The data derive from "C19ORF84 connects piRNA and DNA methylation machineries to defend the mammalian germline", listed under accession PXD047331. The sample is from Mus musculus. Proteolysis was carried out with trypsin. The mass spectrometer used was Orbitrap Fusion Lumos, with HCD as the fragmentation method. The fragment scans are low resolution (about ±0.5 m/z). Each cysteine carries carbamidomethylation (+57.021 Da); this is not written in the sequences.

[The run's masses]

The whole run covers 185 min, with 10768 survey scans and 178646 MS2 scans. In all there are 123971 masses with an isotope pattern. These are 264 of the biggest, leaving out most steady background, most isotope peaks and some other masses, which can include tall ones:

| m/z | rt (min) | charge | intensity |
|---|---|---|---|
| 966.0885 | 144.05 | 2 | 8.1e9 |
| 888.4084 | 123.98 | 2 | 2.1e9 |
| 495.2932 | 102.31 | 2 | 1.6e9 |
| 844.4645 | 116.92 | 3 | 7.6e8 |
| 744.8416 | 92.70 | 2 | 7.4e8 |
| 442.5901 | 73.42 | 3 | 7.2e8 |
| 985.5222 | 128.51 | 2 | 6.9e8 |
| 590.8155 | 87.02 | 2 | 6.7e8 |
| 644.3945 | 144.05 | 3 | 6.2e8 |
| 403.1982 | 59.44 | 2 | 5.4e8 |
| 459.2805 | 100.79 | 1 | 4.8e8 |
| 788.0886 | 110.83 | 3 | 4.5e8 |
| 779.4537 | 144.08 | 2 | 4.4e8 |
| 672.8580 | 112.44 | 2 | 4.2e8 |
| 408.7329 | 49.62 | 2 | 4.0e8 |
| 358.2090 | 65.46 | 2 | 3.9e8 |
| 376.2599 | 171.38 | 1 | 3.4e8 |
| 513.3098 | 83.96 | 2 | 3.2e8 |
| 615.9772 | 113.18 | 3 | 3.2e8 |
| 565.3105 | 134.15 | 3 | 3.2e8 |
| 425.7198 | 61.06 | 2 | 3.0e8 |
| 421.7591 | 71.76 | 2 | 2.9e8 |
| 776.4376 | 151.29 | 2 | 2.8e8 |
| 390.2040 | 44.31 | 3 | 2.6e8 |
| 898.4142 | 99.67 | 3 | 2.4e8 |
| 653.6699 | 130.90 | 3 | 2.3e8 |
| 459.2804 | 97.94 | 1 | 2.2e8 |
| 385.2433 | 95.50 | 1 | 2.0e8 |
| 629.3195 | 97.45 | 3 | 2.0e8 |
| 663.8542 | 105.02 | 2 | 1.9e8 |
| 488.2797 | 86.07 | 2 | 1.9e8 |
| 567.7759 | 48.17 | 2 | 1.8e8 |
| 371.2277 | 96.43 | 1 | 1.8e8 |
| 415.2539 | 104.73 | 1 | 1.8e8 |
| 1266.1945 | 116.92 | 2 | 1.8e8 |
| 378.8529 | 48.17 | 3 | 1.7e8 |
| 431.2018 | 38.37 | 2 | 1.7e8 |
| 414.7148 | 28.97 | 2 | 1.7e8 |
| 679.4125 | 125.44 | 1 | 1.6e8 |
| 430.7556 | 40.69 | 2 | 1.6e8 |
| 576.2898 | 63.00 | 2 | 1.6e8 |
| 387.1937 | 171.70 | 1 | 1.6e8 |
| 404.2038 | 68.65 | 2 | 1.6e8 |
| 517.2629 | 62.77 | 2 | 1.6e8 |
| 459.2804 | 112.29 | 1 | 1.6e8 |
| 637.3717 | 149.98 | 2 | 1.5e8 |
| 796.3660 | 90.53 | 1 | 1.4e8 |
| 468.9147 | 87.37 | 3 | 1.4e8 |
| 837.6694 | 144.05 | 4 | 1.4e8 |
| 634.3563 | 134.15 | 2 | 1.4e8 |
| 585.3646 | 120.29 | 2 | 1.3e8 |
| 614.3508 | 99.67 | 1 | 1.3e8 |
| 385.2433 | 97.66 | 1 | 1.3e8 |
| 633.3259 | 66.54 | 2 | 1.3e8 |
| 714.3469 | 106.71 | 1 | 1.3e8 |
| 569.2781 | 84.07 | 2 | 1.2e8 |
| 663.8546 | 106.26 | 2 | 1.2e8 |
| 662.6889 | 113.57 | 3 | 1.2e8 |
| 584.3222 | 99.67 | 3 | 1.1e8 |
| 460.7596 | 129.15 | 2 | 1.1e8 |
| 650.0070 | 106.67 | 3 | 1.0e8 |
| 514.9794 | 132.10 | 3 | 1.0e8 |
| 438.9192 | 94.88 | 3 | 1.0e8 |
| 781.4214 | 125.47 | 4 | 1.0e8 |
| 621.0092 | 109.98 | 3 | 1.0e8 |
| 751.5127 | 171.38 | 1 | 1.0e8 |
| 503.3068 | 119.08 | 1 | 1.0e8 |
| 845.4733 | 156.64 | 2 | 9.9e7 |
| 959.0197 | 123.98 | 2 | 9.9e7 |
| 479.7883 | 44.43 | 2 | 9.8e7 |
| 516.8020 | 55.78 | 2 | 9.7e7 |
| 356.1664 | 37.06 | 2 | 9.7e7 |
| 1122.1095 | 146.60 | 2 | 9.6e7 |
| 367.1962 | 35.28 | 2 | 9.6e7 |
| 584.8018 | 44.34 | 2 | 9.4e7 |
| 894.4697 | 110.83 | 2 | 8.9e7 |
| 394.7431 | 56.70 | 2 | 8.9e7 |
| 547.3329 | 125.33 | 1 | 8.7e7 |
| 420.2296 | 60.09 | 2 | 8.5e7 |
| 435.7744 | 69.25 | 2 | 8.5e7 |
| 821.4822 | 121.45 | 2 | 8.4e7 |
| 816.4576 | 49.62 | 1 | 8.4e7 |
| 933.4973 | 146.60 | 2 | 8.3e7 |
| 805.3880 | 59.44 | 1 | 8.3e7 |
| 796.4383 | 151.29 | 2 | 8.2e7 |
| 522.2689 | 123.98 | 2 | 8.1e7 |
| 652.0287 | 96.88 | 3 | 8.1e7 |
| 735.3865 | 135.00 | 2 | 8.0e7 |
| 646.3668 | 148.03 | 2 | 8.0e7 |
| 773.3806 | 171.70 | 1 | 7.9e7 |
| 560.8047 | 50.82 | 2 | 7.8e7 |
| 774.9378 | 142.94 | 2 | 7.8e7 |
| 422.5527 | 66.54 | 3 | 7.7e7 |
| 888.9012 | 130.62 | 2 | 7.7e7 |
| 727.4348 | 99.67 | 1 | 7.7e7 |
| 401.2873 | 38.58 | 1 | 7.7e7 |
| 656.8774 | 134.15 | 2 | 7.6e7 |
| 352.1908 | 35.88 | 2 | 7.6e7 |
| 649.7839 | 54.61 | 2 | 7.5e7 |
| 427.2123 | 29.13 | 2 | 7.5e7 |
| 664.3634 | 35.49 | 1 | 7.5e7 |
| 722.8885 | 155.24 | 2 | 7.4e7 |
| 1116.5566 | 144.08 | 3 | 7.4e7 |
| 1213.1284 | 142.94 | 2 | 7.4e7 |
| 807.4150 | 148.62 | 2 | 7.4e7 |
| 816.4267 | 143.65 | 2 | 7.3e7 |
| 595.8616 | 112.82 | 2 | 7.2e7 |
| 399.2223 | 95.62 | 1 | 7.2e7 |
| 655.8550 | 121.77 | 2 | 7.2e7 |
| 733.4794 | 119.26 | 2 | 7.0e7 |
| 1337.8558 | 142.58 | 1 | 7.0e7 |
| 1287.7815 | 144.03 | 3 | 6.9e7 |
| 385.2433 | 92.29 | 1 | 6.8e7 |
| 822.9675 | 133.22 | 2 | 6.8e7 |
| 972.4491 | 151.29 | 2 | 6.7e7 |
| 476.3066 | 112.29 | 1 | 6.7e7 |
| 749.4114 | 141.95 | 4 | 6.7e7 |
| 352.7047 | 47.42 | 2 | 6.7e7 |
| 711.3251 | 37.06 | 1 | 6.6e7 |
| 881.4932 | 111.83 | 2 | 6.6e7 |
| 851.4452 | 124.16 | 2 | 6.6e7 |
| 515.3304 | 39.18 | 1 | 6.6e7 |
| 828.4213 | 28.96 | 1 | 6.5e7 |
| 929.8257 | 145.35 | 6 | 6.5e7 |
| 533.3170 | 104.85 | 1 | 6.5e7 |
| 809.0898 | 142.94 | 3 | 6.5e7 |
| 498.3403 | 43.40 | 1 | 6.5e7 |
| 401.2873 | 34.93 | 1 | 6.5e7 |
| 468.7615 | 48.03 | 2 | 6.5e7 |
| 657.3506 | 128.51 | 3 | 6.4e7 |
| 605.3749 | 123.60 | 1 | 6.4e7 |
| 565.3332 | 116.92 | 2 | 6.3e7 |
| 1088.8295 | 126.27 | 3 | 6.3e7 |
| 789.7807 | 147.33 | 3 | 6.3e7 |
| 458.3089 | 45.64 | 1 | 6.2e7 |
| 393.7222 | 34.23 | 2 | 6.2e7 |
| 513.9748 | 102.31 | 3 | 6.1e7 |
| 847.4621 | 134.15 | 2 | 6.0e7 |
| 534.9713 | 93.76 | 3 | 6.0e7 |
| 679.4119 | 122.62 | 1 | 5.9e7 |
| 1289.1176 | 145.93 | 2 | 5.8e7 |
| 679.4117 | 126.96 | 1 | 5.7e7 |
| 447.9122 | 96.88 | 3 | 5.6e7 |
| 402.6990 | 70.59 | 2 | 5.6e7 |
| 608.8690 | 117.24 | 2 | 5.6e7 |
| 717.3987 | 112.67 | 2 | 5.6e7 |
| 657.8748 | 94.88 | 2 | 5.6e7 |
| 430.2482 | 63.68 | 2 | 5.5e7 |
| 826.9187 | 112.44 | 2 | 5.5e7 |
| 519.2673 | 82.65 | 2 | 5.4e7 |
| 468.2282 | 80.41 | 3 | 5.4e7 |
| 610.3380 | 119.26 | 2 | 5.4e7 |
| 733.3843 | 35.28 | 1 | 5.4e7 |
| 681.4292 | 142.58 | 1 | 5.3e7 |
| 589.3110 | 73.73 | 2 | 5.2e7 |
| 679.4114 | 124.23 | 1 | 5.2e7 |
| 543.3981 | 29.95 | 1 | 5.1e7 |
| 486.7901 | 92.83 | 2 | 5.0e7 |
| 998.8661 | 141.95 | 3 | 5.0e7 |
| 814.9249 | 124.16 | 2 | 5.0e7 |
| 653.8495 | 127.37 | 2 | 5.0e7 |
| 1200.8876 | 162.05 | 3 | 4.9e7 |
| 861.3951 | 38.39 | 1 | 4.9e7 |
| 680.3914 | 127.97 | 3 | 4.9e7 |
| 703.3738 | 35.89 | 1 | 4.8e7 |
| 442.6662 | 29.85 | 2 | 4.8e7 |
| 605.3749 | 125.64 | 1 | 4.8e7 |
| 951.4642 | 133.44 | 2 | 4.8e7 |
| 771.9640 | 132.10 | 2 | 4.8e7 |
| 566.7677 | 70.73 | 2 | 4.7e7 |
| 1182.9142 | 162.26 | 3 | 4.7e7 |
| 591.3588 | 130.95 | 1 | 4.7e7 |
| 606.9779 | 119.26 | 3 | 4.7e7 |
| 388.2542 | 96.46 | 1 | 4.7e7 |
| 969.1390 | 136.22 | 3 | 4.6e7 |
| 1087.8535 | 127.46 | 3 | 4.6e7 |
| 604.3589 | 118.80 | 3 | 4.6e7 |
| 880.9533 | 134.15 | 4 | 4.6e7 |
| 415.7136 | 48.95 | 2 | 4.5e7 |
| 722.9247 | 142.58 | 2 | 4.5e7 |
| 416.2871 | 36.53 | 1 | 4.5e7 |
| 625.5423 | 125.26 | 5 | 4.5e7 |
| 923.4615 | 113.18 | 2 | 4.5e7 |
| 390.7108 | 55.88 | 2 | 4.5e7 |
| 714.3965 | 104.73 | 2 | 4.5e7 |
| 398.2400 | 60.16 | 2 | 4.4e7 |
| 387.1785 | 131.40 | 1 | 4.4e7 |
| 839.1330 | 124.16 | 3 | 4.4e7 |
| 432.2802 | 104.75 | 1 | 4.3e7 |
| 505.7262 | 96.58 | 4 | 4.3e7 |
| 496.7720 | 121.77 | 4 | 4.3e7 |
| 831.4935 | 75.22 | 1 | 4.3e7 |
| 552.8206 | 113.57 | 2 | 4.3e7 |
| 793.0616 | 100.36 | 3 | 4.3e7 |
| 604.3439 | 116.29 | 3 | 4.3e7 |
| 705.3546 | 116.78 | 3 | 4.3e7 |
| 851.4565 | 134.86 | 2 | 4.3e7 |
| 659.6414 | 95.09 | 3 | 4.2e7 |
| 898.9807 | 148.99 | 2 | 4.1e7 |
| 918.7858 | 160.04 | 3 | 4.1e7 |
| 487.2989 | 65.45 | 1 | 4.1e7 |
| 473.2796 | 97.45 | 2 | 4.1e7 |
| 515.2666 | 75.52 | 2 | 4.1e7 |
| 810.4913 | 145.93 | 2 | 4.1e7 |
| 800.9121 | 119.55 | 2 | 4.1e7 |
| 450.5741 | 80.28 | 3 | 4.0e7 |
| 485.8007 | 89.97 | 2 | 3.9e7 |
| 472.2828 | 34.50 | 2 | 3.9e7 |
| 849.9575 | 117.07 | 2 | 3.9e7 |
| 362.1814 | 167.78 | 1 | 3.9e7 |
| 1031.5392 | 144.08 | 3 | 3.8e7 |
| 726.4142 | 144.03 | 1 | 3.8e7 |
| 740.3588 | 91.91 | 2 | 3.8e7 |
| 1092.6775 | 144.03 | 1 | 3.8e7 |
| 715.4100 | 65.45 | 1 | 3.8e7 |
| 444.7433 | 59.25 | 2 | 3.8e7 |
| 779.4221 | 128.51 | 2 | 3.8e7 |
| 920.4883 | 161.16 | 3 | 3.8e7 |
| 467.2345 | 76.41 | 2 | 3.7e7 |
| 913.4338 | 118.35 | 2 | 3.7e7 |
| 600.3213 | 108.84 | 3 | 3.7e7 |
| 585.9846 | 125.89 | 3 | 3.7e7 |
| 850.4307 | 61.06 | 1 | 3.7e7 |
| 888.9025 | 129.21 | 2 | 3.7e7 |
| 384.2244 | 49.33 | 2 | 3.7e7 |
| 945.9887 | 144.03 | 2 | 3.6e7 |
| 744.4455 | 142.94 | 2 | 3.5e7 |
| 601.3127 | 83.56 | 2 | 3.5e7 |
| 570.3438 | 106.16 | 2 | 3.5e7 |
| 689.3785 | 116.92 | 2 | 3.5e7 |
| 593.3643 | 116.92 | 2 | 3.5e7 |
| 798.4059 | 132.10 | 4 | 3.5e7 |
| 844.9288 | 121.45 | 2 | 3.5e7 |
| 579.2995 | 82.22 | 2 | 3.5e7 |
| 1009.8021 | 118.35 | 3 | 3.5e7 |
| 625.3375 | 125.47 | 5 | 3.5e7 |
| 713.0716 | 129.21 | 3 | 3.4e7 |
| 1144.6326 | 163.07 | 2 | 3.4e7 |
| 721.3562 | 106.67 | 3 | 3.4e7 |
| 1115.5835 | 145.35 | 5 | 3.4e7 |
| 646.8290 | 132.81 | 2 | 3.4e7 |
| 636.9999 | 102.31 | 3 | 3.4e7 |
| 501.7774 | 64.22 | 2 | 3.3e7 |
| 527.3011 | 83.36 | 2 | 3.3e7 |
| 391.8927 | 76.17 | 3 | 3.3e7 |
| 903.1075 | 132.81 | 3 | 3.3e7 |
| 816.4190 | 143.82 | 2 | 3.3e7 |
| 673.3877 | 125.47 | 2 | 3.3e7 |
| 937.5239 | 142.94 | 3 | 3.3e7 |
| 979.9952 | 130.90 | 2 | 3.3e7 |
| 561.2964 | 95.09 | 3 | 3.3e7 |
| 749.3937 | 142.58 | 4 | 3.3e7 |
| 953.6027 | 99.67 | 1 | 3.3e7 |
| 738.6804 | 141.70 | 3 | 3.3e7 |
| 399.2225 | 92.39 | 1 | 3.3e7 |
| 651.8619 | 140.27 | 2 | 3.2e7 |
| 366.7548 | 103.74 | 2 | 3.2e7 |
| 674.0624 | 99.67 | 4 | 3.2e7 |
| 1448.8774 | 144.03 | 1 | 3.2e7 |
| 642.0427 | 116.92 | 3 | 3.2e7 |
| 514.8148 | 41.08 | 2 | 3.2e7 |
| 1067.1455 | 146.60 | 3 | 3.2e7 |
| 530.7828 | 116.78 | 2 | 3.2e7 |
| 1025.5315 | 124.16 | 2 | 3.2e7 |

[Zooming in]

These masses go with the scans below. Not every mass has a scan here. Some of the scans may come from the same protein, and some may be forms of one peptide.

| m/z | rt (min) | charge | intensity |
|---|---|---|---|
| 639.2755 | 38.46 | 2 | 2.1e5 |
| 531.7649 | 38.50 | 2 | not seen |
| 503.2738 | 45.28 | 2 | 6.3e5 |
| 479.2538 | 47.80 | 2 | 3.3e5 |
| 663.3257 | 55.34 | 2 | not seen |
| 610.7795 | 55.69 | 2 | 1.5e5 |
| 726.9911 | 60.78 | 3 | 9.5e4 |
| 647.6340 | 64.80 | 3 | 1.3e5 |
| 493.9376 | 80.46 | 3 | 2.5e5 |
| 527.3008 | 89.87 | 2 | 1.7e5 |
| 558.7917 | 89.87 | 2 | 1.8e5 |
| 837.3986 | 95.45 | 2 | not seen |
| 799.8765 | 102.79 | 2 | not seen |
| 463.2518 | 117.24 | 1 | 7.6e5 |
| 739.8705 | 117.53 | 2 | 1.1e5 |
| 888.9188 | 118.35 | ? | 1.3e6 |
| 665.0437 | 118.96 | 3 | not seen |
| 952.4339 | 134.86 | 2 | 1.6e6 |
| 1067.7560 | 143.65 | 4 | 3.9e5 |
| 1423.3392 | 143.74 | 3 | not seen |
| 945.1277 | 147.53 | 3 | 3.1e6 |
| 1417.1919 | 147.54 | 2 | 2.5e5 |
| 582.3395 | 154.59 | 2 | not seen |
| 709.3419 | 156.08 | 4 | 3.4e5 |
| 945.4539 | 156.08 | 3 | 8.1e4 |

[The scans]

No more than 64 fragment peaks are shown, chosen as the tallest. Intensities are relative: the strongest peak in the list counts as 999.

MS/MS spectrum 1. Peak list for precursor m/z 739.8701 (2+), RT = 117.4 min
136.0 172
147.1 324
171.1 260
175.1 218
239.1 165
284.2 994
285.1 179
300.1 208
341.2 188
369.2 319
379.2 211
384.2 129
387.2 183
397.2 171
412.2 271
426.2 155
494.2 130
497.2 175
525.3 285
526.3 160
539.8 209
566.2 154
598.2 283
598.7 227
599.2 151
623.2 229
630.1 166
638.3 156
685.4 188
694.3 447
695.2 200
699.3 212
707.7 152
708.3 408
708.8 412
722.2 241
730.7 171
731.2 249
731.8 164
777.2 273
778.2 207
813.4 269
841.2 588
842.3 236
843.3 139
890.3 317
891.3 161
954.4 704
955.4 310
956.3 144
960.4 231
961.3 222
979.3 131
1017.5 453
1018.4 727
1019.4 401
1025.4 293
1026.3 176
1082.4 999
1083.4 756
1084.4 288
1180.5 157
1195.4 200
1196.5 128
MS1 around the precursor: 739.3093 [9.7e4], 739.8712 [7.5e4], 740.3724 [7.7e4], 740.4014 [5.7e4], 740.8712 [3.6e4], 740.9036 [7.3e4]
Assignments: [(171.1, "b2"), (175.1, "y1"), (284.2, "b3"), (369.2, "a4"), (379.2, "b4-H2O or y3"), (397.2, "b4"), (426.2, "a5"), (494.2, "y4"), (497.2, "a6"), (525.3, "b6"), (598.2, "y11 2+"), (623.2, "y5"), (638.3, "b7"), (694.3, "y6"), (695.2, "y6 M+1"), (730.7, "precursor-H2O 2+"), (841.2, "y7"), (842.3, "y7 M+1"), (954.4, "y8"), (955.4, "y8 M+1"), (1025.4, "y9"), (1026.3, "y9 M+1"), (1082.4, "y10"), (1083.4, "y10 M+1"), (1195.4, "y11"), (1196.5, "y11 M+1")]
Candidate sequences:
- LGLLGALM(ox)AEDGM(ox)R, near certain
Source protein: Sentrin-specific protease 3 (Senp3, Q9EP97)

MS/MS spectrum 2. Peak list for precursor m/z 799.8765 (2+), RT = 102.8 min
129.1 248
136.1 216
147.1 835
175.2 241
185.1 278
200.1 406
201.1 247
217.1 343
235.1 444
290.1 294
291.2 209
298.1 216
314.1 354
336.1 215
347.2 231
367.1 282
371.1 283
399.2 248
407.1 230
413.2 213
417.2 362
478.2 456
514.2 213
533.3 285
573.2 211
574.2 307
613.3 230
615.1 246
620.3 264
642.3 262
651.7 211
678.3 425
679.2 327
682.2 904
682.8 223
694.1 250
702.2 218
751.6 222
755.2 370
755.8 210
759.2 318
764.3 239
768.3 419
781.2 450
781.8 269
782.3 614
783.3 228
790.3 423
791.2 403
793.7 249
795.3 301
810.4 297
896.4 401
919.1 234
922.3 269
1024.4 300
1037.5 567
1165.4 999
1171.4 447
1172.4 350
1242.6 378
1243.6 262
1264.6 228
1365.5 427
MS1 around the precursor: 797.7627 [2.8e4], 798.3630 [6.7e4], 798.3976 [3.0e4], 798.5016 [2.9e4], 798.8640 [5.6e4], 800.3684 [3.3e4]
Assignments: [(175.2, "y1"), (200.1, "b2"), (314.1, "b3"), (399.2, "a4"), (533.3, "y4"), (574.2, "b5"), (702.2, "b6"), (764.3, "y12 2+"), (790.3, "precursor-H2O 2+"), (896.4, "y7"), (1024.4, "y8"), (1171.4, "y9"), (1172.4, "y9 M+1")]
Candidate sequences:
- AQNIM(ox)QSFENPFR at M+1, near certain
Source protein: Exosome complex component 10 (Exosc10, P56960)

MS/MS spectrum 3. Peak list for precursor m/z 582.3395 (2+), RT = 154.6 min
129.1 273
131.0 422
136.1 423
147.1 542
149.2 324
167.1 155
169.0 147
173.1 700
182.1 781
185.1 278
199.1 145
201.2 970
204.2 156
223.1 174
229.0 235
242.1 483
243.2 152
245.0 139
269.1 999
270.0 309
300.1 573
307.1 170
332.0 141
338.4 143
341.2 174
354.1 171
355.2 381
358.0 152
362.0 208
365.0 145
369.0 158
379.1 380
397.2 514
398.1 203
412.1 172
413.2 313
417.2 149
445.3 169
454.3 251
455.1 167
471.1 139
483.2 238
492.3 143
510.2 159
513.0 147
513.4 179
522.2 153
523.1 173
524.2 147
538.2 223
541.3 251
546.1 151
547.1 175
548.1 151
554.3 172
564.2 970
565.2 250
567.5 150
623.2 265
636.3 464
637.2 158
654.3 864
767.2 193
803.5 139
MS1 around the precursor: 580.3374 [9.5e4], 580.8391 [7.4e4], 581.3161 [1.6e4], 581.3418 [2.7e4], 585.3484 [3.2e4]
Assignments: [(136.1, "immonium Y"), (173.1, "a2"), (182.1, "y1"), (201.2, "b2"), (269.1, "y2"), (300.1, "b3"), (397.2, "y3"), (413.2, "b4"), (510.2, "y4"), (541.3, "b5"), (623.2, "y5"), (654.3, "b6")]
Candidate sequences:
- SLVLQLIQSY, near certain
Source protein: Sentrin-specific protease 3 (Senp3, Q9EP97)

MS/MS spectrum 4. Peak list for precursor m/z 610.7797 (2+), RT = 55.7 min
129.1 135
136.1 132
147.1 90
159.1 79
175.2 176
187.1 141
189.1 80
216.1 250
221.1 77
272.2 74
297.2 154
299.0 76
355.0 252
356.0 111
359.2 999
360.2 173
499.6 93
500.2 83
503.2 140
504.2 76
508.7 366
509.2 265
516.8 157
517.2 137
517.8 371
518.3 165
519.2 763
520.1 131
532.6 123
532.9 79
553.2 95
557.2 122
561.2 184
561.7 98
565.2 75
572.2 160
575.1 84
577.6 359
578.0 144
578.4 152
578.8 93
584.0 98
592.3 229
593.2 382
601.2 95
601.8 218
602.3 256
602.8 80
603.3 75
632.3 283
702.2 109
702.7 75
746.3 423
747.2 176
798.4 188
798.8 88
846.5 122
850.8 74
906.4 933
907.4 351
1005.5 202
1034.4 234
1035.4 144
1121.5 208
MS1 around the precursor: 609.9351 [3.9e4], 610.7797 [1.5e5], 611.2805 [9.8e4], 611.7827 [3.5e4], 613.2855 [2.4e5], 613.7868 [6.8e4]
Assignments: [(159.1, "a2"), (175.2, "y1"), (187.1, "b2"), (297.2, "b3-H2O"), (359.2, "y3"), (360.2, "y3 M+1"), (508.7, "y8-H2O 2+"), (517.8, "y8 2+"), (519.2, "y4"), (520.1, "y4 M+1"), (561.2, "y9 2+ or a5"), (572.2, "b5-NH3"), (601.8, "precursor-H2O 2+"), (632.3, "y5"), (702.2, "b6"), (746.3, "y6"), (747.2, "y6 M+1"), (906.4, "y7"), (907.4, "y7 M+1"), (1034.4, "y8"), (1035.4, "y8 M+1"), (1121.5, "y9")]
Candidate sequences:
- VSQCNLCPSR, near certain
Source protein: SPATS2-like protein (Spats2l, Q91WJ7)

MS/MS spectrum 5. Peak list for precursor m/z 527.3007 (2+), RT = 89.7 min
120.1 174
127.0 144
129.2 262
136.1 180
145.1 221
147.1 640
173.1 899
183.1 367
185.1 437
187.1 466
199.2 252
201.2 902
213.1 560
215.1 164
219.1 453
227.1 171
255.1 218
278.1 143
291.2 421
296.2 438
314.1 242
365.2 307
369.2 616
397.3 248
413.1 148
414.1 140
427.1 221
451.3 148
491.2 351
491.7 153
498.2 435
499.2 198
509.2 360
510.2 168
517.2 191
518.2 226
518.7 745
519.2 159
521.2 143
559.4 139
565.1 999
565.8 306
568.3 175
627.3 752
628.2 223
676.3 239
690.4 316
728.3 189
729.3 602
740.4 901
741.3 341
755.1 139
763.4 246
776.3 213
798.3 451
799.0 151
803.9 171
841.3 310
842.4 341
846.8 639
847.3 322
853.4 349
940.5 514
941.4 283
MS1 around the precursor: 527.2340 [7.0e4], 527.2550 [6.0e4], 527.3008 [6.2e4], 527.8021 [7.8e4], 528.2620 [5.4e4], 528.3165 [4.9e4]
Assignments: [(173.1, "a2"), (183.1, "b2-H2O"), (201.2, "b2"), (255.1, "y2-NH3"), (296.2, "b3-H2O"), (314.1, "b3"), (369.2, "y3"), (427.1, "b4 or y7 2+"), (498.2, "y4"), (499.2, "y4 M+1"), (518.2, "precursor-H2O 2+"), (627.3, "y5"), (628.2, "y5 M+1"), (740.4, "y6"), (741.3, "y6 M+1"), (853.4, "y7"), (940.5, "y8"), (941.4, "y8 M+1")]
Candidate sequences:
- ISILEEPPR, near certain
Source protein: SPATS2-like protein (Spats2l, Q91WJ7)

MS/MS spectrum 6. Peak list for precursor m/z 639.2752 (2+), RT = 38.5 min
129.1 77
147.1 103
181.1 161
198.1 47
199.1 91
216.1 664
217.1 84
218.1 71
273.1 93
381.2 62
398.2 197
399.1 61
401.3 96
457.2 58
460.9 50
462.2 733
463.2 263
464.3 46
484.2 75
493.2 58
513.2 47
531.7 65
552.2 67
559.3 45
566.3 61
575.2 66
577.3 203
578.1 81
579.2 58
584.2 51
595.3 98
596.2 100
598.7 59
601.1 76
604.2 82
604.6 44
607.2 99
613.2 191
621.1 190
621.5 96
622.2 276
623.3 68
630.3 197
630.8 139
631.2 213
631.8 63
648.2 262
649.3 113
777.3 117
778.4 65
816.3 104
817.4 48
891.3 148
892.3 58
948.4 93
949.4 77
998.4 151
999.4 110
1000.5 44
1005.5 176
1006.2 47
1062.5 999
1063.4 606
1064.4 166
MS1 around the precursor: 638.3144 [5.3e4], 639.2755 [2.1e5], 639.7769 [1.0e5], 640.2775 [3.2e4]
Assignments: [(129.1, "y1-H2O"), (147.1, "y1"), (198.1, "b2-H2O"), (199.1, "b2-NH3"), (216.1, "b2"), (218.1, "y2"), (273.1, "b3"), (462.2, "y4"), (463.2, "y4 M+1"), (484.2, "b6-NH3"), (531.7, "y11 2+"), (559.3, "y5-H2O"), (577.3, "y5"), (578.1, "y5 M+1"), (613.2, "b7-NH3"), (648.2, "y6"), (649.3, "y6 M+1"), (777.3, "y7"), (778.4, "y7 M+1"), (816.3, "b9"), (817.4, "b9 M+1"), (891.3, "y8"), (892.3, "y8 M+1"), (948.4, "y9"), (1005.5, "y10"), (1062.5, "y11"), (1063.4, "y11 M+1")]
Candidate sequences:
- SQGGGNEADPM(ox)AK, near certain
Source protein: SPATS2-like protein (Spats2l, Q91WJ7)

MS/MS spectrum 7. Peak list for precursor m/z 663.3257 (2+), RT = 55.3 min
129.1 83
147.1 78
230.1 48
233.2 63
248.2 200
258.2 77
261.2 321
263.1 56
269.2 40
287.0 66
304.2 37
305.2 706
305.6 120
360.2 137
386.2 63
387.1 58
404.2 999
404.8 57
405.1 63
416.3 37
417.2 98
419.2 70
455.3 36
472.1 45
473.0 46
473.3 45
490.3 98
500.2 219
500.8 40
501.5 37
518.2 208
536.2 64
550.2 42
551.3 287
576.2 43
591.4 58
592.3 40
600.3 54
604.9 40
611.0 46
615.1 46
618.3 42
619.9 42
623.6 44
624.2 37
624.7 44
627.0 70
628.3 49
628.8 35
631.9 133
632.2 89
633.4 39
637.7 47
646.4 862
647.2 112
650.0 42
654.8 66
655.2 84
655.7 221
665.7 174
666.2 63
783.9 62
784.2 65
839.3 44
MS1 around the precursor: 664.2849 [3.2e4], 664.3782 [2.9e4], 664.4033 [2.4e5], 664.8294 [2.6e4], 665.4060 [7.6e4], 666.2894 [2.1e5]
Assignments: [(129.1, "y1-H2O"), (147.1, "y1"), (230.1, "a2"), (258.2, "b2"), (500.2, "b4"), (551.3, "y4")]
Candidate sequences:
- QEELM(ox)QQYLK, toss-up
Source protein: Corepressor interacting with RBPJ 1 (Cir1, Q9DA19), if the peptide is right

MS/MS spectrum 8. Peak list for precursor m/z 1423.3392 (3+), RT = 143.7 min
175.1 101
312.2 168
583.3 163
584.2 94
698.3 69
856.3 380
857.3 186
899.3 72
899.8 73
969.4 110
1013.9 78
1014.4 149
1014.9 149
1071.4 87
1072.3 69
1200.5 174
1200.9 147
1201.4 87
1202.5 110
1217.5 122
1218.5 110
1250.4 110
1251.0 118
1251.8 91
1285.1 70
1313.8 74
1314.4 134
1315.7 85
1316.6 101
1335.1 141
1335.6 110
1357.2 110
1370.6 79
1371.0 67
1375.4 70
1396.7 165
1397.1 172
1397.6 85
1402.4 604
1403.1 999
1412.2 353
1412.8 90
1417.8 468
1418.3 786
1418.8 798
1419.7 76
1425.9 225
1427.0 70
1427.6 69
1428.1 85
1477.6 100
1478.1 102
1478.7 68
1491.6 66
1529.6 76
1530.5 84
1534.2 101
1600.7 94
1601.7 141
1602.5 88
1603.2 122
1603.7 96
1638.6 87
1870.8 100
Assignments: [(175.1, "y1"), (312.2, "y2"), (583.3, "y5"), (698.3, "y6"), (856.3, "y8"), (857.3, "y8 M+1"), (899.8, "y16 2+"), (969.4, "y9"), (1014.4, "y18 2+"), (1071.4, "y19 2+"), (1200.5, "y22 2+ or y11-NH3"), (1202.5, "b11"), (1217.5, "y11"), (1218.5, "y11 M+1"), (1251.0, "y35 3+"), (1313.8, "y37 3+"), (1418.3, "b27 2+"), (1477.6, "y28 2+"), (1529.6, "b14"), (1530.5, "b14 M+1"), (1534.2, "y29 2+"), (1600.7, "b15")]
Candidate sequences:
- ISESTAQNYAHLTIAGLVGSIDNDFCGTDM(ox)TIGTDSALHR, very likely
Source protein: ATP-dependent 6-phosphofructokinase, liver type (Pfkl, P12382)

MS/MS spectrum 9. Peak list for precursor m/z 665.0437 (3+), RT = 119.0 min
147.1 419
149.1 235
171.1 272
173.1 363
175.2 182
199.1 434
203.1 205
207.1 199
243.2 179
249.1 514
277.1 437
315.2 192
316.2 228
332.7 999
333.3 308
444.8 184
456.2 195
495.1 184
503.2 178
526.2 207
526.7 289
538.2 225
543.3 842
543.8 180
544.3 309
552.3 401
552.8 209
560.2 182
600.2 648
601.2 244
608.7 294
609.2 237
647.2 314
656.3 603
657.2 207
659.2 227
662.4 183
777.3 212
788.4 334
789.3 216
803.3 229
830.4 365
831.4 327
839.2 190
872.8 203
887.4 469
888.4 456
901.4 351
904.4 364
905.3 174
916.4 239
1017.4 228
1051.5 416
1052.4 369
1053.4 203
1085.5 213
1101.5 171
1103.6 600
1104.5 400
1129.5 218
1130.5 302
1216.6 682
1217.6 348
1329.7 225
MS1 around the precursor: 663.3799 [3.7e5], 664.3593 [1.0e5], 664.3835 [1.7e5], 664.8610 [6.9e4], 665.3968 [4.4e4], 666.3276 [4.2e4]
Assignments: [(175.2, "y1"), (332.7, "y6 2+"), (495.1, "y9 2+"), (503.2, "b9 2+"), (543.3, "b10-H2O 2+"), (552.3, "b10 2+"), (608.7, "b11 2+"), (659.2, "precursor-H2O 3+"), (777.3, "y7"), (788.4, "b7"), (789.3, "b7 M+1"), (1085.5, "b10-H2O"), (1103.6, "b10"), (1104.5, "b10 M+1"), (1216.6, "b11"), (1217.6, "b11 M+1"), (1329.7, "b12")]
Candidate sequences:
- LPLLLTHESVLLPGSTM(ox)R, very likely
Source protein: Lon protease homolog 2, peroxisomal (Lonp2, Q9DBN5)

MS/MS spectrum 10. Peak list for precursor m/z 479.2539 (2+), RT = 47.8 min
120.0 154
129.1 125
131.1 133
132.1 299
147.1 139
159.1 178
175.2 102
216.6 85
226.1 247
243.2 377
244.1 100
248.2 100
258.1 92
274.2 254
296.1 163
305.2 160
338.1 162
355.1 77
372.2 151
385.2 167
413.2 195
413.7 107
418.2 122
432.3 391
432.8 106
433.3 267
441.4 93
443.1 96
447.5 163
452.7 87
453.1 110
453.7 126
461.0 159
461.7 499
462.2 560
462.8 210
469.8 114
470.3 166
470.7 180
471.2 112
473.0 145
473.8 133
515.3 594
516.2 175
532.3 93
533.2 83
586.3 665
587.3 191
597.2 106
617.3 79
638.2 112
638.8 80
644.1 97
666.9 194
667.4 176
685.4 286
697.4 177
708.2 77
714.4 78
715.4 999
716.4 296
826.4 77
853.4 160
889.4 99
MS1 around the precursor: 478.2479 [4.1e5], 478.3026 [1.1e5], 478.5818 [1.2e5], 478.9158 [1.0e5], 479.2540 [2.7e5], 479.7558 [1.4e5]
Assignments: [(129.1, "y1-H2O"), (147.1, "y1"), (226.1, "b2-NH3"), (243.2, "b2"), (248.2, "y2"), (258.1, "y5 2+"), (305.2, "y3"), (355.1, "b3-NH3"), (372.2, "b3"), (418.2, "y4"), (443.1, "b4"), (470.3, "precursor-H2O 2+"), (515.3, "y5"), (516.2, "y5 M+1"), (586.3, "y6"), (587.3, "y6 M+1"), (715.4, "y7"), (716.4, "y7 M+1"), (826.4, "y8-NH3")]
Candidate sequences:
- NQEAPLGTK, near certain
Source protein: SPATS2-like protein (Spats2l, Q91WJ7)

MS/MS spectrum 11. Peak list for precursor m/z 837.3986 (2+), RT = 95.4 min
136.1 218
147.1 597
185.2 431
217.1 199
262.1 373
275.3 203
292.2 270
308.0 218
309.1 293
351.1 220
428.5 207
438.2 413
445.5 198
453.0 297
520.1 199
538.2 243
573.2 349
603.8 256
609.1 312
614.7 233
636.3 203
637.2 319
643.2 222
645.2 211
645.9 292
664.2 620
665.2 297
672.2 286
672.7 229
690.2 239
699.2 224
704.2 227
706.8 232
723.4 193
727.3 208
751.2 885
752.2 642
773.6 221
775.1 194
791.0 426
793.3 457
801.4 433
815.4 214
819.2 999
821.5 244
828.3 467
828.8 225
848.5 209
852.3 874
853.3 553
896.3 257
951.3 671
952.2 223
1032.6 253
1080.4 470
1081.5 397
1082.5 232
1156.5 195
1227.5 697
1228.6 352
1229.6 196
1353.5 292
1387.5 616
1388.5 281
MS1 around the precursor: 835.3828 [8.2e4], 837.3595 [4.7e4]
Assignments: [(136.1, "immonium Y"), (147.1, "y1"), (185.2, "b2"), (438.2, "y3"), (614.7, "y10 2+"), (664.2, "y5"), (665.2, "y5 M+1"), (704.2, "b6-H2O"), (751.2, "y6"), (852.3, "y7"), (853.3, "y7 M+1"), (951.3, "y8"), (952.2, "y8 M+1"), (1080.4, "y9"), (1081.5, "y9 M+1"), (1227.5, "y10"), (1228.6, "y10 M+1"), (1387.5, "y11"), (1388.5, "y11 M+1")]
Candidate sequences:
- LATCFEVTSPEYQK at M+1, near certain
Source protein: Alsin (Als2, Q920R0)

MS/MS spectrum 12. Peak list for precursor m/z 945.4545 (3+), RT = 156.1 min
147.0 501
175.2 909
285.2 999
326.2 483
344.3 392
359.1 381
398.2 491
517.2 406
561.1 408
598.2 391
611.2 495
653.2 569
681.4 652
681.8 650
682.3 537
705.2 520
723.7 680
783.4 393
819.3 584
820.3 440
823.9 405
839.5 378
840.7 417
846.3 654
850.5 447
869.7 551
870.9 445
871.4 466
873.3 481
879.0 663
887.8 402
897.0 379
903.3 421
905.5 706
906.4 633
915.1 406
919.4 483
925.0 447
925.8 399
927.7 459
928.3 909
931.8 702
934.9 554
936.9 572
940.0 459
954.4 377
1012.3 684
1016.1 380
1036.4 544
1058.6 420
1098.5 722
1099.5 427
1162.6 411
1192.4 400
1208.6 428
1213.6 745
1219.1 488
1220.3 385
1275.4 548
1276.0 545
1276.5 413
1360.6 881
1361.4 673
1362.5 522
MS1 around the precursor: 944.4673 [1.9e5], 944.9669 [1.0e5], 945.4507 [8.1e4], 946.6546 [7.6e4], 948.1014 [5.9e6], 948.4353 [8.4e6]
Assignments: [(175.2, "y1"), (285.2, "b2"), (398.2, "b3"), (681.4, "b12 2+"), (839.5, "y6"), (887.8, "y15 2+"), (954.4, "y7"), (1098.5, "y9"), (1099.5, "y9 M+1"), (1213.6, "y10"), (1219.1, "y21 2+"), (1276.0, "y22 2+"), (1360.6, "y11"), (1361.4, "y11 M+1")]
Candidate sequences:
- FHLDLTHPVEDGIFDSGN(deam)FEQFLR, likely
- FHLDLTHPVEDGIFDSGNFEQ(deam)FLR, long shot
Source protein: Ribosomal protein eL22-like 1 (Rpl22l1, Q9D7S7)

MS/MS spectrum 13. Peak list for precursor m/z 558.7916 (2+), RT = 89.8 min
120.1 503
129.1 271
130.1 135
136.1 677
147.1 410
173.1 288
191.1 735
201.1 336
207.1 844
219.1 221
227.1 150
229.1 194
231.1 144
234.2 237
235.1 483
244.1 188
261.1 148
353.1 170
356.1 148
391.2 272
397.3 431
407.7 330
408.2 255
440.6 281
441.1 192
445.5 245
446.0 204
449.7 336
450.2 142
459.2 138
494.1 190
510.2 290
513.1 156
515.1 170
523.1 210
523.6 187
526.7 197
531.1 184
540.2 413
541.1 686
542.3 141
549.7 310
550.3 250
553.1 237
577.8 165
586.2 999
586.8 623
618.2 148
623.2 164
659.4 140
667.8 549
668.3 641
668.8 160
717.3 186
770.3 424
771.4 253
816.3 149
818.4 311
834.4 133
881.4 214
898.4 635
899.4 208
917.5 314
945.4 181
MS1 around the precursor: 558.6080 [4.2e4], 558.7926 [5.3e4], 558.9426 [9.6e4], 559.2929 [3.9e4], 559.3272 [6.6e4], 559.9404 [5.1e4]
Assignments: [(120.1, "immonium F"), (129.1, "y1-H2O"), (136.1, "immonium Y"), (147.1, "y1"), (191.1, "a2"), (201.1, "b2-H2O"), (219.1, "b2"), (234.2, "y2"), (397.3, "y3"), (449.7, "y7 2+"), (494.1, "b4"), (510.2, "y4"), (549.7, "precursor-H2O 2+"), (623.2, "y5"), (770.3, "y6"), (771.4, "y6 M+1"), (881.4, "y7-NH3"), (898.4, "y7"), (899.4, "y7 M+1")]
Candidate sequences:
- AFQM(ox)LLYSK, near certain
Source protein: Sentrin-specific protease 3 (Senp3, Q9EP97)

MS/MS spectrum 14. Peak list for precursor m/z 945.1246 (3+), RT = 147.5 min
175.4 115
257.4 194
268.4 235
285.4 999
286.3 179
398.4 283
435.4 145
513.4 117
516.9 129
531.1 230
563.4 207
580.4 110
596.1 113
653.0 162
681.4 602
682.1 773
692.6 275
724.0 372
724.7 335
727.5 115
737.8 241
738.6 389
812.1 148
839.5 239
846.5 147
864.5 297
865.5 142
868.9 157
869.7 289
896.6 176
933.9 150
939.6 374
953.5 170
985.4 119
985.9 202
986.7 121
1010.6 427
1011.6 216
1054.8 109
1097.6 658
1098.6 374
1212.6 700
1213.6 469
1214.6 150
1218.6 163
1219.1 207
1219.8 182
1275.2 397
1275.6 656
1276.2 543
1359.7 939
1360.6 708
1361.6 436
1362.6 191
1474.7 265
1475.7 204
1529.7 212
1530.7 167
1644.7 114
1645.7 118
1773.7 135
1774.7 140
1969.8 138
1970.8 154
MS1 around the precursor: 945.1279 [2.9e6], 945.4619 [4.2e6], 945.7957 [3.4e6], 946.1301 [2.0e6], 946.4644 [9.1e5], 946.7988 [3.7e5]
Assignments: [(175.4, "y1"), (257.4, "b4 2+"), (285.4, "b2"), (398.4, "b3"), (435.4, "y3"), (513.4, "b4"), (531.1, "b9 2+"), (563.4, "y4"), (653.0, "b11 2+"), (681.4, "b12 2+"), (692.6, "y5"), (727.5, "b6"), (737.8, "b13 2+"), (839.5, "y6"), (846.5, "b7-H2O"), (864.5, "b7"), (865.5, "b7 M+1"), (868.9, "b15 2+"), (896.6, "y23 3+"), (953.5, "y7"), (985.9, "y17 2+"), (1010.6, "y8"), (1011.6, "y8 M+1"), (1097.6, "y9"), (1098.6, "y9 M+1"), (1212.6, "y10"), (1213.6, "y10 M+1"), (1218.6, "y21 2+"), (1275.2, "y22 2+"), (1359.7, "y11"), (1360.6, "y11 M+1"), (1474.7, "b13"), (1475.7, "b13 M+1"), (1529.7, "y13"), (1530.7, "y13 M+1"), (1644.7, "y14"), (1645.7, "y14 M+1")]
Candidate sequences:
- FHLDLTHPVEDGIFDSGNFEQFLR, near certain
Source protein: Ribosomal protein eL22-like 1 (Rpl22l1, Q9D7S7)

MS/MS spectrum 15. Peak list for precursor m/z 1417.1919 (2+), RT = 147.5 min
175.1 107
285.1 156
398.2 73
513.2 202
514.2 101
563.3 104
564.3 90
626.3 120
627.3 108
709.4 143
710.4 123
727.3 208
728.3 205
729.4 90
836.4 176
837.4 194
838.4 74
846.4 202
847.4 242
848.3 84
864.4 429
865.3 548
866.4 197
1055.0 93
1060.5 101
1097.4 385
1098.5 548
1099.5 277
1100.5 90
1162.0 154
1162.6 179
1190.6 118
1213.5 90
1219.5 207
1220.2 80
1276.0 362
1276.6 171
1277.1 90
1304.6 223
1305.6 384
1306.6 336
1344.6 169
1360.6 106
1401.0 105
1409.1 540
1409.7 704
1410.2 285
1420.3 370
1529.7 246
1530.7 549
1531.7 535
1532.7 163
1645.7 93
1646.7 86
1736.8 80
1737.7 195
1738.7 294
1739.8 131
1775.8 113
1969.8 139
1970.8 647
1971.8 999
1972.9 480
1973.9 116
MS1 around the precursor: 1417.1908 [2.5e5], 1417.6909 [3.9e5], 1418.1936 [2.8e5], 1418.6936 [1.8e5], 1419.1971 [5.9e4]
Same neutral mass as scan 14, at another charge and at about the same time. Recurring here: that scan's b3, b4, b6, b7, y1, y4, y9 and y13.
Assignments: [(175.1, "y1"), (285.1, "b2"), (398.2, "b3"), (513.2, "b4"), (563.3, "y4"), (626.3, "b5"), (709.4, "b6-H2O"), (727.3, "b6"), (836.4, "a7"), (846.4, "b7-H2O"), (847.4, "b7-NH3"), (848.3, "b7-NH3 M+1"), (864.4, "b7"), (1060.5, "b9"), (1097.4, "y9"), (1276.6, "a11"), (1304.6, "b11"), (1409.1, "precursor-NH3 2+"), (1529.7, "y13"), (1736.8, "b15"), (1969.8, "y17")]
Candidate sequences:
- FHLDLTHPVEDGIFDSGNFEQFLR, very likely
Source protein: Ribosomal protein eL22-like 1 (Rpl22l1, Q9D7S7)

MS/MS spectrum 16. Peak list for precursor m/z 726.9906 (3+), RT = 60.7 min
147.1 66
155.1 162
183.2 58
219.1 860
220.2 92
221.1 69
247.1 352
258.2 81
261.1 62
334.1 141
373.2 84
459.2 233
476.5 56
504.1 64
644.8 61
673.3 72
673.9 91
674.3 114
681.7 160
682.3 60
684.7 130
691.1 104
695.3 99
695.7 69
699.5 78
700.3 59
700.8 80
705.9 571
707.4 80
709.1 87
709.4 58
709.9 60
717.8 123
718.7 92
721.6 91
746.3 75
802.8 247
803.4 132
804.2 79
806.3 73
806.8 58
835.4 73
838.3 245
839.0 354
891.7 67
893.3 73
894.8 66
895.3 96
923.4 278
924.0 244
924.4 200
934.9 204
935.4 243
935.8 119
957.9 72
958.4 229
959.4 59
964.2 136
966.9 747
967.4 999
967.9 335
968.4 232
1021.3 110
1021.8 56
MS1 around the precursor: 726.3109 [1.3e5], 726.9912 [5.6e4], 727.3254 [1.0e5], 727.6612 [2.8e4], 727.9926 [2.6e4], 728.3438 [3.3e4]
Assignments: [(147.1, "y1"), (219.1, "a2"), (247.1, "b2"), (261.1, "y2"), (334.1, "b3"), (373.2, "b4-H2O"), (459.2, "y4"), (504.1, "b5"), (695.3, "y12 2+"), (707.4, "y6"), (802.8, "y14 2+"), (835.4, "y7"), (838.3, "y15 2+"), (895.3, "y16 2+"), (923.4, "y17 2+"), (957.9, "y18-H2O 2+"), (966.9, "y18 2+")]
Candidate sequences:
- M(ox)VSGLANTADACHQTM(ox)PTNK, near certain
Source protein: SPATS2-like protein (Spats2l, Q91WJ7)

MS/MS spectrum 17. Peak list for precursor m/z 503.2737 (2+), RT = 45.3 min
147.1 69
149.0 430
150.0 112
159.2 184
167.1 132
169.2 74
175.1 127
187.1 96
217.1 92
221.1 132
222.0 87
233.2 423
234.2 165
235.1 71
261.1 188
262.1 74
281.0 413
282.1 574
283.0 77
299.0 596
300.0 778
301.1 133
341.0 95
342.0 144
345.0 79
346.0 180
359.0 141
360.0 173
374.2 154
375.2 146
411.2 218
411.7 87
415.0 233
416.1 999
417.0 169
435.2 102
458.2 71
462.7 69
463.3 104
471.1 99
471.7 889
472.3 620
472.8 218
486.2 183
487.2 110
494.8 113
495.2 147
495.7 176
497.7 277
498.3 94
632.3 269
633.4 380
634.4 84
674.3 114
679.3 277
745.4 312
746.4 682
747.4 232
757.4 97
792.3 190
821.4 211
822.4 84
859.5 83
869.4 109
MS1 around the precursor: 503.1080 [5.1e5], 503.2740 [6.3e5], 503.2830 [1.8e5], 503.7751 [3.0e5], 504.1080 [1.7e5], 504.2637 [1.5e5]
Assignments: none
Candidate sequences: no reliable match

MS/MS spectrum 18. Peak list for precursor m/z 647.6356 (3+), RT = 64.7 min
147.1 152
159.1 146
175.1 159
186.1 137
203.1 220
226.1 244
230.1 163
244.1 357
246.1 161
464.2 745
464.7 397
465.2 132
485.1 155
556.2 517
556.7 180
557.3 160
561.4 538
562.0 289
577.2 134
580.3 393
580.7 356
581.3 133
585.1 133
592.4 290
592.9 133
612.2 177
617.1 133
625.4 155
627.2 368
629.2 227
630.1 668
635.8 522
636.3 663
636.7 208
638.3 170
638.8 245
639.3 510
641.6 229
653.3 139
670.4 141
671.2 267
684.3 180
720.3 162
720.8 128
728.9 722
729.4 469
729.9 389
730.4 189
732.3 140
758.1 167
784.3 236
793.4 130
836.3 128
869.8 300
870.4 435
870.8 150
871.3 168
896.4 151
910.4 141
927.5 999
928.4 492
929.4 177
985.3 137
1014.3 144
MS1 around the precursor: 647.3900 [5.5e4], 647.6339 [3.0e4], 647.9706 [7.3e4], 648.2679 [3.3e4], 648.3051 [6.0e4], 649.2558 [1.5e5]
Assignments: [(147.1, "y1"), (159.1, "immonium W"), (175.1, "a2"), (203.1, "b2"), (226.1, "y2-H2O"), (230.1, "y4 2+"), (244.1, "y2"), (464.2, "y8 2+"), (485.1, "b5"), (556.2, "y5 or b11 2+"), (561.4, "y15 3+"), (580.3, "y16 3+"), (592.4, "y11 2+"), (635.8, "y12 2+"), (653.3, "b6-H2O or y6-NH3"), (670.4, "y6"), (671.2, "b6"), (684.3, "b13-H2O 2+"), (728.9, "y13 2+"), (758.1, "b7"), (793.4, "y14 2+"), (870.4, "y16 2+"), (910.4, "y8-NH3"), (927.5, "y8 or y17 2+"), (1014.3, "b10")]
Candidate sequences:
- SDGPQWSAGQPCNPSKPK, near certain
Source protein: SPATS2-like protein (Spats2l, Q91WJ7)

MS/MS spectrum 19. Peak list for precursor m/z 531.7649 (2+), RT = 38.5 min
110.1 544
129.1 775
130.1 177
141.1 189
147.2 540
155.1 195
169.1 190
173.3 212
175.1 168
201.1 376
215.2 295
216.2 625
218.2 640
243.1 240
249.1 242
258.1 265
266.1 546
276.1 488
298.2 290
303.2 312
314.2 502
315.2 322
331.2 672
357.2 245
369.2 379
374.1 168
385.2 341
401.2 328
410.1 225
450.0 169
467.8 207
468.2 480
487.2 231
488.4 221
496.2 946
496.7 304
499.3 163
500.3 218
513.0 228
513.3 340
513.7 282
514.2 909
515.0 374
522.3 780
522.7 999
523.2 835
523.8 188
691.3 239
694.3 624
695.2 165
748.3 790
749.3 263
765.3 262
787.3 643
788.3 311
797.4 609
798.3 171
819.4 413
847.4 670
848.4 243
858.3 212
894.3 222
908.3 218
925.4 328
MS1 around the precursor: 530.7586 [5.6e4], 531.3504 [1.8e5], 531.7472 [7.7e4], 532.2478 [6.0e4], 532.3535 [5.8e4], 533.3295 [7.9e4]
Assignments: [(110.1, "immonium H"), (129.1, "y1-H2O"), (141.1, "a2"), (147.2, "y1"), (169.1, "b2"), (258.1, "y2-H2O"), (276.1, "y2"), (298.2, "b3"), (369.2, "b4"), (496.2, "y9 2+"), (500.3, "y4"), (522.7, "precursor-H2O 2+"), (694.3, "y6"), (695.2, "y6 M+1"), (765.3, "y7"), (787.3, "b8"), (788.3, "b8 M+1"), (894.3, "y8")]
Candidate sequences:
- APEAPPHSEK, near certain
Source protein: SPATS2-like protein (Spats2l, Q91WJ7)

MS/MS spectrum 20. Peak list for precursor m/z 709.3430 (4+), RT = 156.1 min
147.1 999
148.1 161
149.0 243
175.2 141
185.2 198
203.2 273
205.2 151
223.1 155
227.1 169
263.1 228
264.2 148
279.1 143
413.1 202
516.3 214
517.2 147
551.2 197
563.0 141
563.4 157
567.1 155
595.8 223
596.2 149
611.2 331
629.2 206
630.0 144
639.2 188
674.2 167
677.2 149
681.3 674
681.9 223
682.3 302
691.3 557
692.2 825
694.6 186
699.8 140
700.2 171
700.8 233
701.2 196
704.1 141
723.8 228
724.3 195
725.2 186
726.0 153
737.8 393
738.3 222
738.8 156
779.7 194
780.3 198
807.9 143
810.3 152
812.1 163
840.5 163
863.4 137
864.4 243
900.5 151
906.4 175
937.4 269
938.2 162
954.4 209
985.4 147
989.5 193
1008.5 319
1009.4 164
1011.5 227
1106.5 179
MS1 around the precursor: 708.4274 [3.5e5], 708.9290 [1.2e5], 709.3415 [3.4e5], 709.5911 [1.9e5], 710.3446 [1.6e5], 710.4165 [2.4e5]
Assignments: none
Candidate sequences: unidentified

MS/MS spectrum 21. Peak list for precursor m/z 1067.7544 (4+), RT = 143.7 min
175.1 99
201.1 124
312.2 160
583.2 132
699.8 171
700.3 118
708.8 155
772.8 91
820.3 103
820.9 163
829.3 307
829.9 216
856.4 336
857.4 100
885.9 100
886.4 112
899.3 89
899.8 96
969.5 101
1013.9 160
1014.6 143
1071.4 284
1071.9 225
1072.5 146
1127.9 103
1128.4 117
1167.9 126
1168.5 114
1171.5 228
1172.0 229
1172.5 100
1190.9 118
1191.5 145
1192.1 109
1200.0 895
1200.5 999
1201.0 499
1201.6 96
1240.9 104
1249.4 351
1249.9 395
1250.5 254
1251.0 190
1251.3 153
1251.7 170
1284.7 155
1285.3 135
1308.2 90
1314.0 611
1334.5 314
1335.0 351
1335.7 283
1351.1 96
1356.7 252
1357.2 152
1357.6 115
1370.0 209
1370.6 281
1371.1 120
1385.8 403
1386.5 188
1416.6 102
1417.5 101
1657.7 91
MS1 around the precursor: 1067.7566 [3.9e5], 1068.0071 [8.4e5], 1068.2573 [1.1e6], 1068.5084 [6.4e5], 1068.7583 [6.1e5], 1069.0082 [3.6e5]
The same neutral mass as scan 8, in a different charge state and at about the same time. Shared peaks include scan 8's y1, y2, y5, y8, y9, y18 2+, y19 2+ and y37 3+.
Assignments: [(175.1, "y1"), (201.1, "b2"), (312.2, "y2"), (583.2, "y5"), (700.3, "b7-NH3"), (708.8, "b13 2+"), (829.3, "b16 2+"), (856.4, "y8"), (857.4, "y8 M+1"), (885.9, "b17 2+"), (899.3, "y16 2+"), (969.5, "y9"), (1013.9, "y18 2+"), (1071.4, "y19 2+"), (1128.4, "y20 2+"), (1171.5, "y21 2+"), (1200.5, "y22 2+"), (1249.9, "y23 2+"), (1284.7, "y36 3+"), (1314.0, "y37 3+"), (1335.0, "y25 2+"), (1356.7, "y38 3+"), (1370.6, "y26 2+"), (1385.8, "y39 3+"), (1416.6, "b13"), (1417.5, "b13 M+1"), (1657.7, "b16")]
Candidate sequences:
- ISESTAQNYAHLTIAGLVGSIDNDFCGTDM(ox)TIGTDSALHR, near certain
Source protein: ATP-dependent 6-phosphofructokinase, liver type (Pfkl, P12382)

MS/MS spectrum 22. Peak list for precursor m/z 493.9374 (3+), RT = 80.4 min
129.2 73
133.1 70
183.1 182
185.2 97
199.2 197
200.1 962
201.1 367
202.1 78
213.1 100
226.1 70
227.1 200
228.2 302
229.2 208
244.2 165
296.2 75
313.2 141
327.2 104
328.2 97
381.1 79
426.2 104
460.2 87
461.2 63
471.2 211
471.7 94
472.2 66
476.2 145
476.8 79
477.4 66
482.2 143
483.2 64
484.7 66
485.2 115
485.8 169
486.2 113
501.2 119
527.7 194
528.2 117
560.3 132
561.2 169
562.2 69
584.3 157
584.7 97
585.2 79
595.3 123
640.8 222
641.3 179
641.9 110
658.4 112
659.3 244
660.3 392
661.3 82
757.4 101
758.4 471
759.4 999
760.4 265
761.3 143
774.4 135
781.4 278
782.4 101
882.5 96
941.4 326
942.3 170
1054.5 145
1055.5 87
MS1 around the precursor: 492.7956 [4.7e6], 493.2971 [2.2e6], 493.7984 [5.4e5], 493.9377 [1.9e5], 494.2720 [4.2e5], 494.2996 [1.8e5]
Assignments: [(129.2, "y1-H2O"), (183.1, "b2-NH3"), (200.1, "b2"), (226.1, "y2-H2O"), (227.1, "y2-NH3"), (244.2, "y2"), (296.2, "b3-NH3"), (313.2, "b3"), (381.1, "y3"), (426.2, "b4"), (471.2, "y8 2+"), (482.2, "y4"), (527.7, "y9 2+"), (584.3, "y10 2+"), (595.3, "y5"), (640.8, "y11 2+"), (658.4, "b12-H2O 2+"), (781.4, "y7"), (782.4, "y7 M+1"), (941.4, "y8"), (942.3, "y8 M+1"), (1054.5, "y9"), (1055.5, "y9 M+1")]
Candidate sequences:
- AQILICGEITHPK, near certain
Source protein: SPATS2-like protein (Spats2l, Q91WJ7)

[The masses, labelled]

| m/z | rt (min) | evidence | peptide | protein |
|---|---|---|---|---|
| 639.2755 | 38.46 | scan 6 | SQGGGNEADPM(ox)AK | Spats2l |
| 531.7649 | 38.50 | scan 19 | APEAPPHSEK | Spats2l |
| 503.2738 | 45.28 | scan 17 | unknown | - |
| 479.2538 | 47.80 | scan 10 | NQEAPLGTK | Spats2l |
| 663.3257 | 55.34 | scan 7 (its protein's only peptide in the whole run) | QEELM(ox)QQYLK (uncertain) | Cir1, if the peptide is right (rests on one peptide) |
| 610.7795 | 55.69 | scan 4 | VSQCNLCPSR | Spats2l |
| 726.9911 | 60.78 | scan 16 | M(ox)VSGLANTADACHQTM(ox)PTNK | Spats2l |
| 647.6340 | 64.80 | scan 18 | SDGPQWSAGQPCNPSKPK | Spats2l |
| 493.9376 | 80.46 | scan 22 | AQILICGEITHPK | Spats2l |
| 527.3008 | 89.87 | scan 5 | ISILEEPPR | Spats2l |
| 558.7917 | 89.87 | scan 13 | AFQM(ox)LLYSK | Senp3 |
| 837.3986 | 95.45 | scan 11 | LATCFEVTSPEYQK at M+1 | Als2 |
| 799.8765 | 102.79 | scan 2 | AQNIM(ox)QSFENPFR at M+1 | Exosc10 |
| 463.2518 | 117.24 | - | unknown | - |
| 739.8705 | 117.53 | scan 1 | LGLLGALM(ox)AEDGM(ox)R | Senp3 |
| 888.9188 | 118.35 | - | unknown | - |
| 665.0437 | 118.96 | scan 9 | LPLLLTHESVLLPGSTM(ox)R | Lonp2 |
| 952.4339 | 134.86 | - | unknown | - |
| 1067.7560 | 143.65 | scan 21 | ISESTAQNYAHLTIAGLVGSIDNDFCGTDM(ox)TIGTDSALHR | Pfkl |
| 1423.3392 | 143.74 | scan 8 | ISESTAQNYAHLTIAGLVGSIDNDFCGTDM(ox)TIGTDSALHR | Pfkl |
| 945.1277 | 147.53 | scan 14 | FHLDLTHPVEDGIFDSGNFEQFLR | Rpl22l1 |
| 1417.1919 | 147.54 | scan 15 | FHLDLTHPVEDGIFDSGNFEQFLR | Rpl22l1 |
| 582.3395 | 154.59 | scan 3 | SLVLQLIQSY | Senp3 |
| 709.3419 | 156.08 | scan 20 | unknown | - |
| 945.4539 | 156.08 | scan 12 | FHLDLTHPVEDGIFDSGN(deam)FEQFLR (site uncertain) | Rpl22l1 |

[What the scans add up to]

- Scans 1, 3 and 13: 3 peptides of Sentrin-specific protease 3 (Senp3, Q9EP97). These scans cover residues 126-134, 191-204 and 352-361 of its 568 residues.
- Scans 4, 5, 6, 10, 16, 18, 19 and 22: 8 peptides of SPATS2-like protein (Spats2l, Q91WJ7). These scans cover residues 134-142, 174-191, 346-358, 407-426, 452-464, 489-507 and 530-539 of its 558 residues.